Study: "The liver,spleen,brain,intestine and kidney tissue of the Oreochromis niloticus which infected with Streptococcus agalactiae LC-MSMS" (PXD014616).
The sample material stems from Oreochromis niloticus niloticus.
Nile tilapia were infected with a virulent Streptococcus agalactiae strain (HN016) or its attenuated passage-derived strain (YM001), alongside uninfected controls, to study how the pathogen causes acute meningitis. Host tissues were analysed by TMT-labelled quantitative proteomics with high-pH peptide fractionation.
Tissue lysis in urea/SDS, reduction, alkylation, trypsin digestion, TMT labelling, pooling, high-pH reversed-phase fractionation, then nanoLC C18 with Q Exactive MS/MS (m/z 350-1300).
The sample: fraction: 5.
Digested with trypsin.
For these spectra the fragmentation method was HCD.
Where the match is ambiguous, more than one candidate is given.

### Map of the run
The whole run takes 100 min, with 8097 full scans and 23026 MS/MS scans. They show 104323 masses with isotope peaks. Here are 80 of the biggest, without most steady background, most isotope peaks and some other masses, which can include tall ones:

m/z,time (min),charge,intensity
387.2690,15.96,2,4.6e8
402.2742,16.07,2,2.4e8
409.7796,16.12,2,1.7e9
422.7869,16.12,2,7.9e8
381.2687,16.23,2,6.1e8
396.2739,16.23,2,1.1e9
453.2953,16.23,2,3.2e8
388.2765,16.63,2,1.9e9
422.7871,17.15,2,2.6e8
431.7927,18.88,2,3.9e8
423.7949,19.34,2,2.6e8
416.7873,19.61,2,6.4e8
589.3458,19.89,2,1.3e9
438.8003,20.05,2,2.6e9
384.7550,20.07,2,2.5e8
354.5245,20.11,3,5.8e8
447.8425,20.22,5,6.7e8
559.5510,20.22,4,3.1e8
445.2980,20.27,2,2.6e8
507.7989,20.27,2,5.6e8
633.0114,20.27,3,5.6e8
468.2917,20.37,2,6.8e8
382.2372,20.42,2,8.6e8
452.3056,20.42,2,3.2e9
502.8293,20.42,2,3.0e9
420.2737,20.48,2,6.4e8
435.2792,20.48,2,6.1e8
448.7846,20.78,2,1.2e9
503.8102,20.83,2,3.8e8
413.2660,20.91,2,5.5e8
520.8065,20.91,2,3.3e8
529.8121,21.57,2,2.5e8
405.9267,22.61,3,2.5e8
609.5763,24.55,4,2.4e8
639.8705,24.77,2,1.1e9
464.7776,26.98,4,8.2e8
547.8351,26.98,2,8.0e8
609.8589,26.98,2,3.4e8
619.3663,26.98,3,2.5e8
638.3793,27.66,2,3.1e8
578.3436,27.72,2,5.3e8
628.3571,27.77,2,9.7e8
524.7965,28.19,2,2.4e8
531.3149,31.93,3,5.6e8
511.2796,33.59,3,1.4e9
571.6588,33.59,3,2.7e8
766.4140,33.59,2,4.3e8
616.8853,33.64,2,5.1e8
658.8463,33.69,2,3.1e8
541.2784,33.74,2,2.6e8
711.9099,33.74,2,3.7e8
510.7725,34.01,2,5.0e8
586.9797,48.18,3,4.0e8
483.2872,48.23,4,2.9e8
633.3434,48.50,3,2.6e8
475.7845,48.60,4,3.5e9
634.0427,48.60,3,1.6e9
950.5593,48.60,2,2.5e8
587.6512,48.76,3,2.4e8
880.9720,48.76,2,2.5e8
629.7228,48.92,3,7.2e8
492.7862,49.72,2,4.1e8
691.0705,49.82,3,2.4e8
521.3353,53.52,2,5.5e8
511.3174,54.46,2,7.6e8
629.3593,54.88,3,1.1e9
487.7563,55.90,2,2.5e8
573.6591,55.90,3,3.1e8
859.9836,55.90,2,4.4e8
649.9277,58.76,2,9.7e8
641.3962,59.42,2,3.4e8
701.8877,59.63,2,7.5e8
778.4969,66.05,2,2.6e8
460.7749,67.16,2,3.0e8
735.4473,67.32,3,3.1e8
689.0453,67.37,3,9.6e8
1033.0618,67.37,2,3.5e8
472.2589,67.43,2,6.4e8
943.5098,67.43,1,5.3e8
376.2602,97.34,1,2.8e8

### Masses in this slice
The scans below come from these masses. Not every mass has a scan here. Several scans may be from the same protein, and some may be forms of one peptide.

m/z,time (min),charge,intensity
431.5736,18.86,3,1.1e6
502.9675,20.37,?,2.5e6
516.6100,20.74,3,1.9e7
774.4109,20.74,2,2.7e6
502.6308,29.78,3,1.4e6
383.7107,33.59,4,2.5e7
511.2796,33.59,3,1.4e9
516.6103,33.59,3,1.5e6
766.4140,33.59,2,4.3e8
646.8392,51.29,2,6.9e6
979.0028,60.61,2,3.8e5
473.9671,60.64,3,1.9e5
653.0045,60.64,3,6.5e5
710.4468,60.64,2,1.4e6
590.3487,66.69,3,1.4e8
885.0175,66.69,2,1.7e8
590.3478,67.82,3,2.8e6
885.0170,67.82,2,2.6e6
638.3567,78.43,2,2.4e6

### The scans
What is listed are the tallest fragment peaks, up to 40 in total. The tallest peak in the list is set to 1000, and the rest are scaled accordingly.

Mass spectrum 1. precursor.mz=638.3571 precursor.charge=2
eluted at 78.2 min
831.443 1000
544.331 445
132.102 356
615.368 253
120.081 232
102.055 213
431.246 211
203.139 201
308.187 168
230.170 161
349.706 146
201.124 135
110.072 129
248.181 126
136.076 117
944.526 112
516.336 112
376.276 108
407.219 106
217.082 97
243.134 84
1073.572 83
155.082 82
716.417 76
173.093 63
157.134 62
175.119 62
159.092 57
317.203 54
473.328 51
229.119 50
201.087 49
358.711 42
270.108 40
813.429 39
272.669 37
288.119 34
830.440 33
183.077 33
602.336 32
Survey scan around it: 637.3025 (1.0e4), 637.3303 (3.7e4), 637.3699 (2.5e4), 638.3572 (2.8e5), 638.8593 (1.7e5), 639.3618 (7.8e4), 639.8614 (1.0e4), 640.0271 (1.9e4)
Interpreted peaks: y1 at 132.10, y2 at 203.14, b1 at 317.20, b2 at 431.25, b3 at 544.33, b4 at 615.37, b5 at 716.42, b6 at 831.44, b7 at 944.53, b8 at 1073.57, b6-18 at 813.43, a3 at 516.34, internal-AT-18 at 155.08, internal-AT at 173.09, internal-EA-18 at 183.08, internal-EA at 201.09, internal-DI-28 at 201.12, internal-TD at 217.08, internal-DI at 229.12, internal-IE at 243.13, internal-ATD-18 at 270.11, internal-ATD at 288.12, Imm-E at 102.06, whole tag at 230.17
Top hit: [+229.1629]-SNIATDIEAL
How sure: firm, 99%
Source protein: Apolipoprotein A-Ib (LOC100708634, I3KIR4)

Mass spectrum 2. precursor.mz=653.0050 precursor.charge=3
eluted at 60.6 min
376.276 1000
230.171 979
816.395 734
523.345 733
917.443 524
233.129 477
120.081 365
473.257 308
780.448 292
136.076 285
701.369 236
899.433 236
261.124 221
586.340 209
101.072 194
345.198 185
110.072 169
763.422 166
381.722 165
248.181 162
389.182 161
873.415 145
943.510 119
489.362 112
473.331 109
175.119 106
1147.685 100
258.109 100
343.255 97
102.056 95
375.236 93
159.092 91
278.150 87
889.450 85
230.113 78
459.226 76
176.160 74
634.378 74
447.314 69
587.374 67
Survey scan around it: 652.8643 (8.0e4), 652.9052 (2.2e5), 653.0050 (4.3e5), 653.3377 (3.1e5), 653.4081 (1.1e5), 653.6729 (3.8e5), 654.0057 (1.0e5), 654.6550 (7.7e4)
Interpreted peaks: y1 at 376.28, y2 at 523.35, y4 at 780.45, y5 at 943.51, b1 at 345.20, b2 at 473.26, b3 at 586.34, b4 at 701.37, b5 at 816.40, b6 at 917.44, y3-18 at 634.38, y4-17 at 763.42, y4-18^2 at 381.72, b6-18 at 899.43, a6 at 889.45, internal-QE-28 at 230.11, internal-PY-28 at 233.13, internal-QE at 258.11, internal-PY at 261.12, internal-PYQ at 389.18, Imm-Q at 101.07, Imm-E at 102.06, Imm-F at 120.08, Imm-Y at 136.08, whole tag at 230.17
Top hit: [+229.1629]-DQLDDTPYQEFK[+229.1629]
How sure: firm, 99%
Source protein: Apolipoprotein A-Ib (LOC100708634, I3KIR4)

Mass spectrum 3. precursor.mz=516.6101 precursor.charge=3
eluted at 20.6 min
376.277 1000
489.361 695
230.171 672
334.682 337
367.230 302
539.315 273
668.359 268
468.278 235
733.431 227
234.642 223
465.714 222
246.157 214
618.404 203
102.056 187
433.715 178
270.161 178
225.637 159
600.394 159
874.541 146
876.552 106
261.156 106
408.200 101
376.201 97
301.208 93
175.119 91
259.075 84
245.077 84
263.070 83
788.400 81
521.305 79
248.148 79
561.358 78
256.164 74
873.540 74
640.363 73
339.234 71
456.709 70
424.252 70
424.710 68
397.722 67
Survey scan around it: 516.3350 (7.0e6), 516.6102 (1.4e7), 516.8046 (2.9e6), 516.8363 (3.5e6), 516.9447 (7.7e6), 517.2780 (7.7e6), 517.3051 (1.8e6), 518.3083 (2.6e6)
Interpreted peaks: y1 at 376.28, y2 at 489.36, y3 at 618.40, y4 at 733.43, b1 at 367.23, b2 at 468.28, b2^2 at 234.64, b3 at 539.32, b3^2 at 270.16, b4 at 668.36, b4^2 at 334.68, b5^2 at 408.20, b6^2 at 465.71, y3-18 at 600.39, b2-18^2 at 225.64, b3-18 at 521.31, b3-18^2 at 261.16, b6-18^2 at 456.71, a1 at 339.23, a4 at 640.36, internal-DE at 245.08, internal-M[+15.9949]D at 263.07, Imm-E at 102.06, whole tag at 230.17
Top hit: [+229.1629]-HTAEM[+15.9949]DELK[+229.1629]
How sure: firm, 99%
Source protein: Apolipoprotein A-Ib (LOC100708634, I3KIR4)

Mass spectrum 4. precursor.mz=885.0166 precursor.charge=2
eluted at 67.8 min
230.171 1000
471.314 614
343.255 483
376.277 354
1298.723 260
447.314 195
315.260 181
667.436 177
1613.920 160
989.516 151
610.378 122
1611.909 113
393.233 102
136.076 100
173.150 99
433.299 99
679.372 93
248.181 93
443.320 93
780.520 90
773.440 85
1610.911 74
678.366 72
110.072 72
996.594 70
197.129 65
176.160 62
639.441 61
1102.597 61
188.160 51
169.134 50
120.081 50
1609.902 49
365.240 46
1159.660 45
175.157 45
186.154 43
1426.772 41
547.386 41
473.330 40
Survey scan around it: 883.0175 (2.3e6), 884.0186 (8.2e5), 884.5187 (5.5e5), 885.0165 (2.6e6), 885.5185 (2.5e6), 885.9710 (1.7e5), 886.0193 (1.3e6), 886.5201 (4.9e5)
Interpreted peaks: y1 at 376.28, y2 at 447.31, y3 at 610.38, y4 at 773.44, y6 at 989.52, y7 at 1102.60, y9 at 1298.72, y10 at 1426.77, b1 at 343.26, b2 at 471.31, b4 at 667.44, b5 at 780.52, b7 at 996.59, b8 at 1159.66, a1 at 315.26, a2 at 443.32, a4 at 639.44, internal-PV-28 at 169.13, internal-PV at 197.13, Imm-Y at 136.08, whole tag at 230.17
Top hit: [+229.1629]-LQPVISEYYAK[+229.1629]
How sure: firm, 99%
Source protein: Apolipoprotein A-Ib (LOC100708634, I3KIR4)

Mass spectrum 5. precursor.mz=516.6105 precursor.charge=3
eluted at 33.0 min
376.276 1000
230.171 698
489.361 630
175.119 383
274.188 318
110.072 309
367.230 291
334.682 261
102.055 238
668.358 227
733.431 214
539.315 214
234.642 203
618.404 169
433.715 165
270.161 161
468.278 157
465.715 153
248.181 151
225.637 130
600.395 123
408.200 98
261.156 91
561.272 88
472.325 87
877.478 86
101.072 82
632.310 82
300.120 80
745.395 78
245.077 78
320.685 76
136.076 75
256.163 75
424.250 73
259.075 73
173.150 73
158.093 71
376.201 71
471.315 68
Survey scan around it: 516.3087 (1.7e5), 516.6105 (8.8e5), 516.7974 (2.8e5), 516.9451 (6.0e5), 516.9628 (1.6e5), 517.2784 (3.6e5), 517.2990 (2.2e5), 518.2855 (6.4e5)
The same precursor as scan 3, but 12 min later. Shared peaks include that scan's b4, b4^2, b5^2, b6^2, y1, y2, y3 and y4.
Interpreted peaks: y1 at 376.28, y2 at 489.36, y3 at 618.40, y4 at 733.43, b1 at 367.23, b2 at 468.28, b2^2 at 234.64, b3 at 539.32, b3^2 at 270.16, b4 at 668.36, b4^2 at 334.68, b5^2 at 408.20, b6^2 at 465.72, y3-18 at 600.40, b2-18^2 at 225.64, b3-18^2 at 261.16, internal-DE at 245.08, Imm-E at 102.06, Imm-H at 110.07, whole tag at 230.17
Top hit: [+229.1629]-HTAEM[+15.9949]DELK[+229.1629]
How sure: firm, 99%
Source protein: Apolipoprotein A-Ib (LOC100708634, I3KIR4)

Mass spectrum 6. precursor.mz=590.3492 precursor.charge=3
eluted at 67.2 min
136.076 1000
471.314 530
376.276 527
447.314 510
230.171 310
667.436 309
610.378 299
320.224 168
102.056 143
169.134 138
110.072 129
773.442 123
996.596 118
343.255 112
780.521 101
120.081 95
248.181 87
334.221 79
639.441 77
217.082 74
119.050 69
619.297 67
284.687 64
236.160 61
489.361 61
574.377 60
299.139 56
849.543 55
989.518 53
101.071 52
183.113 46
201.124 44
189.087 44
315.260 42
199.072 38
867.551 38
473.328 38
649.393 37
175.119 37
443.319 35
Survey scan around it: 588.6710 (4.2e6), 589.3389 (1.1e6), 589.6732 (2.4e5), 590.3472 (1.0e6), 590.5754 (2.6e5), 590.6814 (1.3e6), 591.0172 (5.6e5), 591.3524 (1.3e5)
The same neutral mass as scan 4, in a different charge state. Recurring here: scan 4's b4, b5, b7, y1, y2, y3, y4 and y6.
Interpreted peaks: y1 at 376.28, y2 at 447.31, y3 at 610.38, y4 at 773.44, y6 at 989.52, b1 at 343.26, b2 at 471.31, b4 at 667.44, b5 at 780.52, b6 at 867.55, b7 at 996.60, b6-18 at 849.54, a1 at 315.26, a2 at 443.32, a4 at 639.44, internal-IS-18 at 183.11, internal-SE-28 at 189.09, internal-SE-18 at 199.07, internal-IS at 201.12, internal-SE at 217.08, Imm-Q at 101.07, Imm-E at 102.06, Imm-Y at 136.08, whole tag at 230.17
Top hit: [+229.1629]-LQPVISEYYAK[+229.1629]
How sure: firm, 99%
Source protein: Apolipoprotein A-Ib (LOC100708634, I3KIR4)

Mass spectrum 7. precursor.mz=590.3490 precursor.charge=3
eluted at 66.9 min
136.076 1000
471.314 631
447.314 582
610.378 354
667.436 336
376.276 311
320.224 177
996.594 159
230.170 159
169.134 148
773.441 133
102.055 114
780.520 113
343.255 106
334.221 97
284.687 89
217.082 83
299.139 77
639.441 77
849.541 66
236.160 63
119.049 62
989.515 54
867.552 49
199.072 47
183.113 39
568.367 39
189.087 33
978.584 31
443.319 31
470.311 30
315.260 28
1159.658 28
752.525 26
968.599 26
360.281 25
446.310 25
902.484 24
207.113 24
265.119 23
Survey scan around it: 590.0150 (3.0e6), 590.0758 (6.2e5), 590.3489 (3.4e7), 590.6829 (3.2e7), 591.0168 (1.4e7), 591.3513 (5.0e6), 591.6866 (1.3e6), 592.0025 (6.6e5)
Same precursor as scan 6 and at about the same time. The peaks in common include that scan's b5, b6, b7, y1, y2, y3, y4 and y6.
Interpreted peaks: y1 at 376.28, y2 at 447.31, y3 at 610.38, y4 at 773.44, y5 at 902.48, y6 at 989.52, b1 at 343.26, b2 at 471.31, b3 at 568.37, b4 at 667.44, b5 at 780.52, b6 at 867.55, b7 at 996.59, b8 at 1159.66, b6-18 at 849.54, b7-18 at 978.58, a1 at 315.26, a2 at 443.32, a4 at 639.44, a5 at 752.53, a7 at 968.60, internal-SE-28 at 189.09, internal-SE-18 at 199.07, internal-SE at 217.08, Imm-E at 102.06, Imm-Y at 136.08, whole tag at 230.17
Top hit: [+229.1629]-LQPVISEYYAK[+229.1629]
How sure: firm, 99%
Source protein: Apolipoprotein A-Ib (LOC100708634, I3KIR4)

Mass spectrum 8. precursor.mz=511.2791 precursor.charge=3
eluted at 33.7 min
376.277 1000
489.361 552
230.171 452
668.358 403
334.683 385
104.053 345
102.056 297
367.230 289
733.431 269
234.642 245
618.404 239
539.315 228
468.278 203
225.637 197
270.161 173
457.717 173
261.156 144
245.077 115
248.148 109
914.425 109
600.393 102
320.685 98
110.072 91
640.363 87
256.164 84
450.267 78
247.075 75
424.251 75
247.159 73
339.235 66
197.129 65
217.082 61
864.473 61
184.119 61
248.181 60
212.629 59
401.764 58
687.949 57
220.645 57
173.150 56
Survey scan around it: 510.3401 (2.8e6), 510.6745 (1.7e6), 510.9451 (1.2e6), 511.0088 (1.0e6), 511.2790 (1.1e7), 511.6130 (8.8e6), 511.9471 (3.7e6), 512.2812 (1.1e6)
Relative to scan 3, the neutral mass is about 15.99 Da lighter. Shared peaks include that scan's b3, b3^2, b4, b4^2, y1, y2, y3 and y4. Moved by the same mass, divided by the ion's charge: scan 3's b6^2 to 457.72.
Interpreted peaks: y1 at 376.28, y2 at 489.36, y3 at 618.40, y4 at 733.43, y5 at 864.47, b1 at 367.23, b1^2 at 184.12, b2 at 468.28, b2^2 at 234.64, b3 at 539.32, b3^2 at 270.16, b4 at 668.36, b4^2 at 334.68, b6 at 914.43, b6^2 at 457.72, y3-18 at 600.39, b2-18 at 450.27, b2-18^2 at 225.64, b3-18^2 at 261.16, a1 at 339.24, a4 at 640.36, internal-DE-28 at 217.08, internal-DE at 245.08, internal-MD at 247.08, Imm-E at 102.06, Imm-M at 104.05, Imm-H at 110.07, whole tag at 230.17
Top hit: [+229.1629]-HTAEMDELK[+229.1629]
How sure: firm, 99%
Source protein: Apolipoprotein A-Ib (LOC100708634, I3KIR4)

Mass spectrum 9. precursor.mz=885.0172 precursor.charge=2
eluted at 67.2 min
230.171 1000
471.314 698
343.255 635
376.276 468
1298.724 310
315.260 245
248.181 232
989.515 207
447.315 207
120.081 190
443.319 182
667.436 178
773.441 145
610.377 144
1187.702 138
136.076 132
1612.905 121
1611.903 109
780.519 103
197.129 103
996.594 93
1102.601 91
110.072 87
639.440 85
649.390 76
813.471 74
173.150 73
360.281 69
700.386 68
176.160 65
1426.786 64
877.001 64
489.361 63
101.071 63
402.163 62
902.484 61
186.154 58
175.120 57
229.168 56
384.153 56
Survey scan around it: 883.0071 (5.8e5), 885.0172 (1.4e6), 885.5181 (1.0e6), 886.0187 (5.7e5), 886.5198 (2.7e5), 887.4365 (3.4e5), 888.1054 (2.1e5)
The same precursor as scan 4. The peaks in common include that scan's y1, y2, y3, y4, y6, y7, y9 and y10.
Interpreted peaks: y1 at 376.28, y2 at 447.32, y3 at 610.38, y4 at 773.44, y5 at 902.48, y6 at 989.52, y7 at 1102.60, y9 at 1298.72, y10 at 1426.79, b1 at 343.26, b2 at 471.31, b4 at 667.44, b5 at 780.52, b7 at 996.59, a1 at 315.26, a2 at 443.32, a4 at 639.44, internal-PV at 197.13, Imm-Q at 101.07, Imm-Y at 136.08, whole tag at 230.17
Top hit: [+229.1629]-LQPVISEYYAK[+229.1629]
How sure: firm, 99%
Source protein: Apolipoprotein A-Ib (LOC100708634, I3KIR4)

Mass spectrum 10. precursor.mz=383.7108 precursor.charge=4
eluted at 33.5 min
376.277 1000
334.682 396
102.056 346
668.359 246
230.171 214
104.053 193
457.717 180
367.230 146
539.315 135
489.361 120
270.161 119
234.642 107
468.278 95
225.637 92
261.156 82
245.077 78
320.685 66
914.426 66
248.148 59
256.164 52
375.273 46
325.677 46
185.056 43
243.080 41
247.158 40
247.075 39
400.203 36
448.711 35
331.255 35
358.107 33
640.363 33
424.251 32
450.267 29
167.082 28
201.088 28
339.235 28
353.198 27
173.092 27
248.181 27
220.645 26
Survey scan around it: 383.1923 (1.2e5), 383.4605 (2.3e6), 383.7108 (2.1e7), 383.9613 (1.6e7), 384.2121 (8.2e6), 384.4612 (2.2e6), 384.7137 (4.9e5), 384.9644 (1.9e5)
Same neutral mass as scan 8, at another charge and at about the same time. Recurring here: scan 8's b3, b3^2, b4, b4^2, b6, b6^2, y1 and y2.
Interpreted peaks: y1 at 376.28, y2 at 489.36, b1 at 367.23, b2 at 468.28, b2^2 at 234.64, b3 at 539.32, b3^2 at 270.16, b4 at 668.36, b4^2 at 334.68, b5^2 at 400.20, b6 at 914.43, b6^2 at 457.72, b2-18 at 450.27, b2-18^2 at 225.64, b3-18^2 at 261.16, b4-18^2 at 325.68, b6-18^2 at 448.71, a1 at 339.24, a4 at 640.36, internal-TA at 173.09, internal-AE at 201.09, internal-DE at 245.08, internal-MD at 247.08, Imm-E at 102.06, Imm-M at 104.05, whole tag at 230.17
Top hit: [+229.1629]-HTAEMDELK[+229.1629]
How sure: firm, 99%
Source protein: Apolipoprotein A-Ib (LOC100708634, I3KIR4)

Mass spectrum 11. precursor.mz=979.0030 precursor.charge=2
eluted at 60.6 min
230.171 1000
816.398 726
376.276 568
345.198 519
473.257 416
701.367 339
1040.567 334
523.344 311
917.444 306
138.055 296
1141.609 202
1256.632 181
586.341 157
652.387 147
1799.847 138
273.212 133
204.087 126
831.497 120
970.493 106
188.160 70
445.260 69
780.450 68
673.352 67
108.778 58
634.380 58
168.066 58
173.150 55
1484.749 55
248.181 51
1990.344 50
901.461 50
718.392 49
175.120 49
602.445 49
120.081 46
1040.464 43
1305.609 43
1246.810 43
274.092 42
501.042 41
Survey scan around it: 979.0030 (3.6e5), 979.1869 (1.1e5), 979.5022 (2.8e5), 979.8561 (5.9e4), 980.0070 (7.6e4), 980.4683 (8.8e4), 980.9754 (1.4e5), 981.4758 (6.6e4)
The same neutral mass as scan 2, in a different charge state and at about the same time. Recurring here: that scan's b2, b3, b4, b5, b6, y1, y2 and y4.
Interpreted peaks: y1 at 376.28, y2 at 523.34, y3 at 652.39, y4 at 780.45, y6 at 1040.57, y7 at 1141.61, y8 at 1256.63, y10 at 1484.75, b1 at 345.20, b2 at 473.26, b3 at 586.34, b4 at 701.37, b5 at 816.40, b6 at 917.44, b9 at 1305.61, y3-18 at 634.38, a2 at 445.26, prec-17^2 at 970.49, Imm-F at 120.08, whole tag at 230.17
Top hit: [+229.1629]-DQLDDTPYQEFK[+229.1629]
How sure: firm, 99%
Source protein: Apolipoprotein A-Ib (LOC100708634, I3KIR4)

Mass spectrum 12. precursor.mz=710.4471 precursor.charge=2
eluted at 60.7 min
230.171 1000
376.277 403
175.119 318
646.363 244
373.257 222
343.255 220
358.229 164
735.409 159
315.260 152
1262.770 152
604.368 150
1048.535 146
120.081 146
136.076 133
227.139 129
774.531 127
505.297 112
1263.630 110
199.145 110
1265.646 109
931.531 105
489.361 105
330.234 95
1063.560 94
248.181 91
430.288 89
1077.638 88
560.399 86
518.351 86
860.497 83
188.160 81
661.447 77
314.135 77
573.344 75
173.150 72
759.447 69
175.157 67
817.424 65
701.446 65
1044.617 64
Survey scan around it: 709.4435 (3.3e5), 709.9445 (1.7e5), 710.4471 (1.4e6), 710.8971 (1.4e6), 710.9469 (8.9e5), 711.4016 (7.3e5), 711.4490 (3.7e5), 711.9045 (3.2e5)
Interpreted peaks: y1 at 376.28, y2 at 489.36, y3 at 560.40, y4 at 661.45, y5 at 774.53, y8 at 1077.64, b1 at 343.26, b2 at 430.29, b4 at 646.36, b5 at 759.45, b6 at 860.50, b7 at 931.53, b8 at 1044.62, a1 at 315.26, prec-18^2 at 701.45, whole tag at 230.17
Top hit: [+229.1629]-LSTDLTAIK[+229.1629]
How sure: firm, 99%
Source protein: ArfGAP with SH3 domain, ankyrin repeat and PH domain 2b (asap2b, A0A669DR82)
Likely also present: [+229.1629]-QFVMPTDVVR (2+), giving y1 at 175.12, y3 at 373.26, b2 at 505.30, b3 at 604.37, b4 at 735.41, y7 at 817.42, b7 at 1048.54, y9 at 1063.56

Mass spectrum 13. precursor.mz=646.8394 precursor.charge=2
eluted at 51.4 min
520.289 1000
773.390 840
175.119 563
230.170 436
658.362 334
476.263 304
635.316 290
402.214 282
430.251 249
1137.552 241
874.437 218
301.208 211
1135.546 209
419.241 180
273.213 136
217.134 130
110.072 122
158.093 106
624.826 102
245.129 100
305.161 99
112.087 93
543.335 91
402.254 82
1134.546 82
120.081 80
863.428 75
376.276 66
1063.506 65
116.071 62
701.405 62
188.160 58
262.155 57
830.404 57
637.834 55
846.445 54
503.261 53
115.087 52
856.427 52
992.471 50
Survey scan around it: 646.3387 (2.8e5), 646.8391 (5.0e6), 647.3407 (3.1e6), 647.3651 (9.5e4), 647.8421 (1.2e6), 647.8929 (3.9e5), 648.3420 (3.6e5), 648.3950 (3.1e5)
Interpreted peaks: y1 at 175.12, y3 at 419.24, y4 at 520.29, y5 at 635.32, y7 at 863.43, y8 at 992.47, b1 at 301.21, b2 at 430.25, b3 at 543.34, b4 at 658.36, b5 at 773.39, b6 at 874.44, y1-17 at 158.09, y2-17 at 305.16, y3-17 at 402.21, y4-17 at 503.26, b6-18 at 856.43, a1 at 273.21, a2 at 402.25, a6 at 846.45, prec-18^2 at 637.83, internal-PF-28 at 217.13, internal-PF at 245.13, Imm-R-17 at 112.09, Imm-F at 120.08, whole tag at 230.17
Top hit: [+229.1629]-AELDDTPFR
How sure: firm, 99%
Source protein: Non-POU domain containing, octamer-binding (NONO, I3KXF6)

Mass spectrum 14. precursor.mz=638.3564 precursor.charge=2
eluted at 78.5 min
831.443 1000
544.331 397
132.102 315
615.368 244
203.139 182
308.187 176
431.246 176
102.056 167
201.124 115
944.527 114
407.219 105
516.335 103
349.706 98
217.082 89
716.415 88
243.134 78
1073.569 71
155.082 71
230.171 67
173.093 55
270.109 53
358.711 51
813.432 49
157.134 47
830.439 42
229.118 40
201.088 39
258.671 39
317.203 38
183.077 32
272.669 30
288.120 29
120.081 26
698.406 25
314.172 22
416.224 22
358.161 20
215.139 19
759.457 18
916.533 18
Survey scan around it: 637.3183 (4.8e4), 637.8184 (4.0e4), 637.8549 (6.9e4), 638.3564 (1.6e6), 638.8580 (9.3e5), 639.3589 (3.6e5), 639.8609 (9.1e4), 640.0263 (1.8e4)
The same precursor as scan 1 and at about the same time. The peaks in common include scan 1's b3, b4, b5, b6, b7, b8, y1 and y2.
Interpreted peaks: y1 at 132.10, y2 at 203.14, b1 at 317.20, b2 at 431.25, b3 at 544.33, b4 at 615.37, b5 at 716.42, b6 at 831.44, b7 at 944.53, b8 at 1073.57, y3-18 at 314.17, b5-18 at 698.41, b6-18 at 813.43, a3 at 516.34, a7 at 916.53, internal-AT-18 at 155.08, internal-AT at 173.09, internal-EA-18 at 183.08, internal-EA at 201.09, internal-DI-28 at 201.12, internal-IE-28 at 215.14, internal-TD at 217.08, internal-DI at 229.12, internal-IE at 243.13, internal-ATD-18 at 270.11, internal-ATD at 288.12, internal-DIE at 358.16, Imm-E at 102.06, whole tag at 230.17
Top hit: [+229.1629]-SNIATDIEAL
How sure: firm, 99%
Source protein: Apolipoprotein A-Ib (LOC100708634, I3KIR4)

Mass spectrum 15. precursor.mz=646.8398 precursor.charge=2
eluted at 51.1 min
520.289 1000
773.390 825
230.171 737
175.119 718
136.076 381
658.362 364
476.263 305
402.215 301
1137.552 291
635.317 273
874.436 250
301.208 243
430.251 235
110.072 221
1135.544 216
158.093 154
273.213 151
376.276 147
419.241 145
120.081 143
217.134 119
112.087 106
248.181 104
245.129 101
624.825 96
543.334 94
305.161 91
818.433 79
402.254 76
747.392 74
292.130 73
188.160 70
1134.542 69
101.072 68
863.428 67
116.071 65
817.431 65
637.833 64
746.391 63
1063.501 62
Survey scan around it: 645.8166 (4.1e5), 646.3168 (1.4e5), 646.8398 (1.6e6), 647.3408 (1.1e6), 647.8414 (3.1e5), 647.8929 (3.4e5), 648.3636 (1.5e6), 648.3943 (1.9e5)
The same precursor as scan 13 and at about the same time. Shared peaks include scan 13's b4, b5, b6, y1, y3, y4, y5 and y7.
Interpreted peaks: y1 at 175.12, y3 at 419.24, y4 at 520.29, y5 at 635.32, y7 at 863.43, b1 at 301.21, b2 at 430.25, b3 at 543.33, b4 at 658.36, b5 at 773.39, b6 at 874.44, y1-17 at 158.09, y2-17 at 305.16, y3-17 at 402.22, a1 at 273.21, a2 at 402.25, prec-18^2 at 637.83, internal-PF-28 at 217.13, internal-PF at 245.13, Imm-R-17 at 112.09, Imm-F at 120.08, whole tag at 230.17
Top hit: [+229.1629]-AELDDTPFR
How sure: firm, 99%
Source protein: Non-POU domain containing, octamer-binding (NONO, I3KXF6)

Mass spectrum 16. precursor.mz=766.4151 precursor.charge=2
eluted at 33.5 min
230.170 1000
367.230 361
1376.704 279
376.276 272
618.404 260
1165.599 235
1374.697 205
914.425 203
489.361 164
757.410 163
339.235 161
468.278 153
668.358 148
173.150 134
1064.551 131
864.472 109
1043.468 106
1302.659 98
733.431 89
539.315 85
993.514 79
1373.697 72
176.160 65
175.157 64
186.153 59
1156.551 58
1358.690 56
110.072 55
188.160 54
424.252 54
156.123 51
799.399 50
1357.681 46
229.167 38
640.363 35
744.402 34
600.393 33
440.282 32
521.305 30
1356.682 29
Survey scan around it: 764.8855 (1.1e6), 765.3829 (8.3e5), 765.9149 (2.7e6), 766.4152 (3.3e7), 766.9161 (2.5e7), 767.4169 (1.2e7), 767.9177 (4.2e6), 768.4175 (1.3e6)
Same neutral mass as scan 8, at another charge and at about the same time. The peaks in common include scan 8's b3, b4, b6, y1, y2, y3, y4 and y5.
Interpreted peaks: y1 at 376.28, y2 at 489.36, y3 at 618.40, y4 at 733.43, y5 at 864.47, y6 at 993.51, y7 at 1064.55, y8 at 1165.60, b1 at 367.23, b2 at 468.28, b3 at 539.32, b4 at 668.36, b5 at 799.40, b6 at 914.43, b7 at 1043.47, b8 at 1156.55, y3-18 at 600.39, b3-18 at 521.31, a1 at 339.24, a2 at 440.28, a4 at 640.36, prec-18^2 at 757.41, Imm-H at 110.07, whole tag at 230.17
Top hit: [+229.1629]-HTAEMDELK[+229.1629]
How sure: firm, 99%
Source protein: Apolipoprotein A-Ib (LOC100708634, I3KIR4)

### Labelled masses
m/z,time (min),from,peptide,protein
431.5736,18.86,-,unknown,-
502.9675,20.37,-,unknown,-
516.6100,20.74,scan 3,[+229.1629]-HTAEM[+15.9949]DELK[+229.1629],Apolipoprotein A-Ib (I3KIR4)
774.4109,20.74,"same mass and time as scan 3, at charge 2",[+229.1629]-HTAEM[+15.9949]DELK[+229.1629],Apolipoprotein A-Ib (I3KIR4)
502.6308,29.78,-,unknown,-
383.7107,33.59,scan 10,[+229.1629]-HTAEMDELK[+229.1629],Apolipoprotein A-Ib (I3KIR4)
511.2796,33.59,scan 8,[+229.1629]-HTAEMDELK[+229.1629],Apolipoprotein A-Ib (I3KIR4)
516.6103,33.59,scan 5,[+229.1629]-HTAEM[+15.9949]DELK[+229.1629],Apolipoprotein A-Ib (I3KIR4)
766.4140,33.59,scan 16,[+229.1629]-HTAEMDELK[+229.1629],Apolipoprotein A-Ib (I3KIR4)
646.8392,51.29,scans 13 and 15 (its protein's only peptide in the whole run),[+229.1629]-AELDDTPFR,NONO (rests on one peptide)
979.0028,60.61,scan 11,[+229.1629]-DQLDDTPYQEFK[+229.1629],Apolipoprotein A-Ib (I3KIR4)
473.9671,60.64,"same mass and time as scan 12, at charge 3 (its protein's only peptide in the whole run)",[+229.1629]-LSTDLTAIK[+229.1629],asap2b (rests on one peptide)
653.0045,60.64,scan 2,[+229.1629]-DQLDDTPYQEFK[+229.1629],Apolipoprotein A-Ib (I3KIR4)
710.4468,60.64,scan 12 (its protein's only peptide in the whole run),[+229.1629]-LSTDLTAIK[+229.1629],asap2b (rests on one peptide)
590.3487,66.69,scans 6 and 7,[+229.1629]-LQPVISEYYAK[+229.1629],Apolipoprotein A-Ib (I3KIR4)
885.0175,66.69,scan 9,[+229.1629]-LQPVISEYYAK[+229.1629],Apolipoprotein A-Ib (I3KIR4)
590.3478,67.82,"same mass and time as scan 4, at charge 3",[+229.1629]-LQPVISEYYAK[+229.1629],Apolipoprotein A-Ib (I3KIR4)
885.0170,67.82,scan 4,[+229.1629]-LQPVISEYYAK[+229.1629],Apolipoprotein A-Ib (I3KIR4)
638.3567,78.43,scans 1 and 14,[+229.1629]-SNIATDIEAL,Apolipoprotein A-Ib (I3KIR4)

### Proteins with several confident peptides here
- Scans 1, 2, 3, 4, 5, 6, 7, 8, 9, 10, 11, 14 and 16: 4 peptides of Apolipoprotein A-Ib (LOC100708634, I3KIR4). These scans cover residues 52-63, 104-113 and 139-158 of its 263 residues.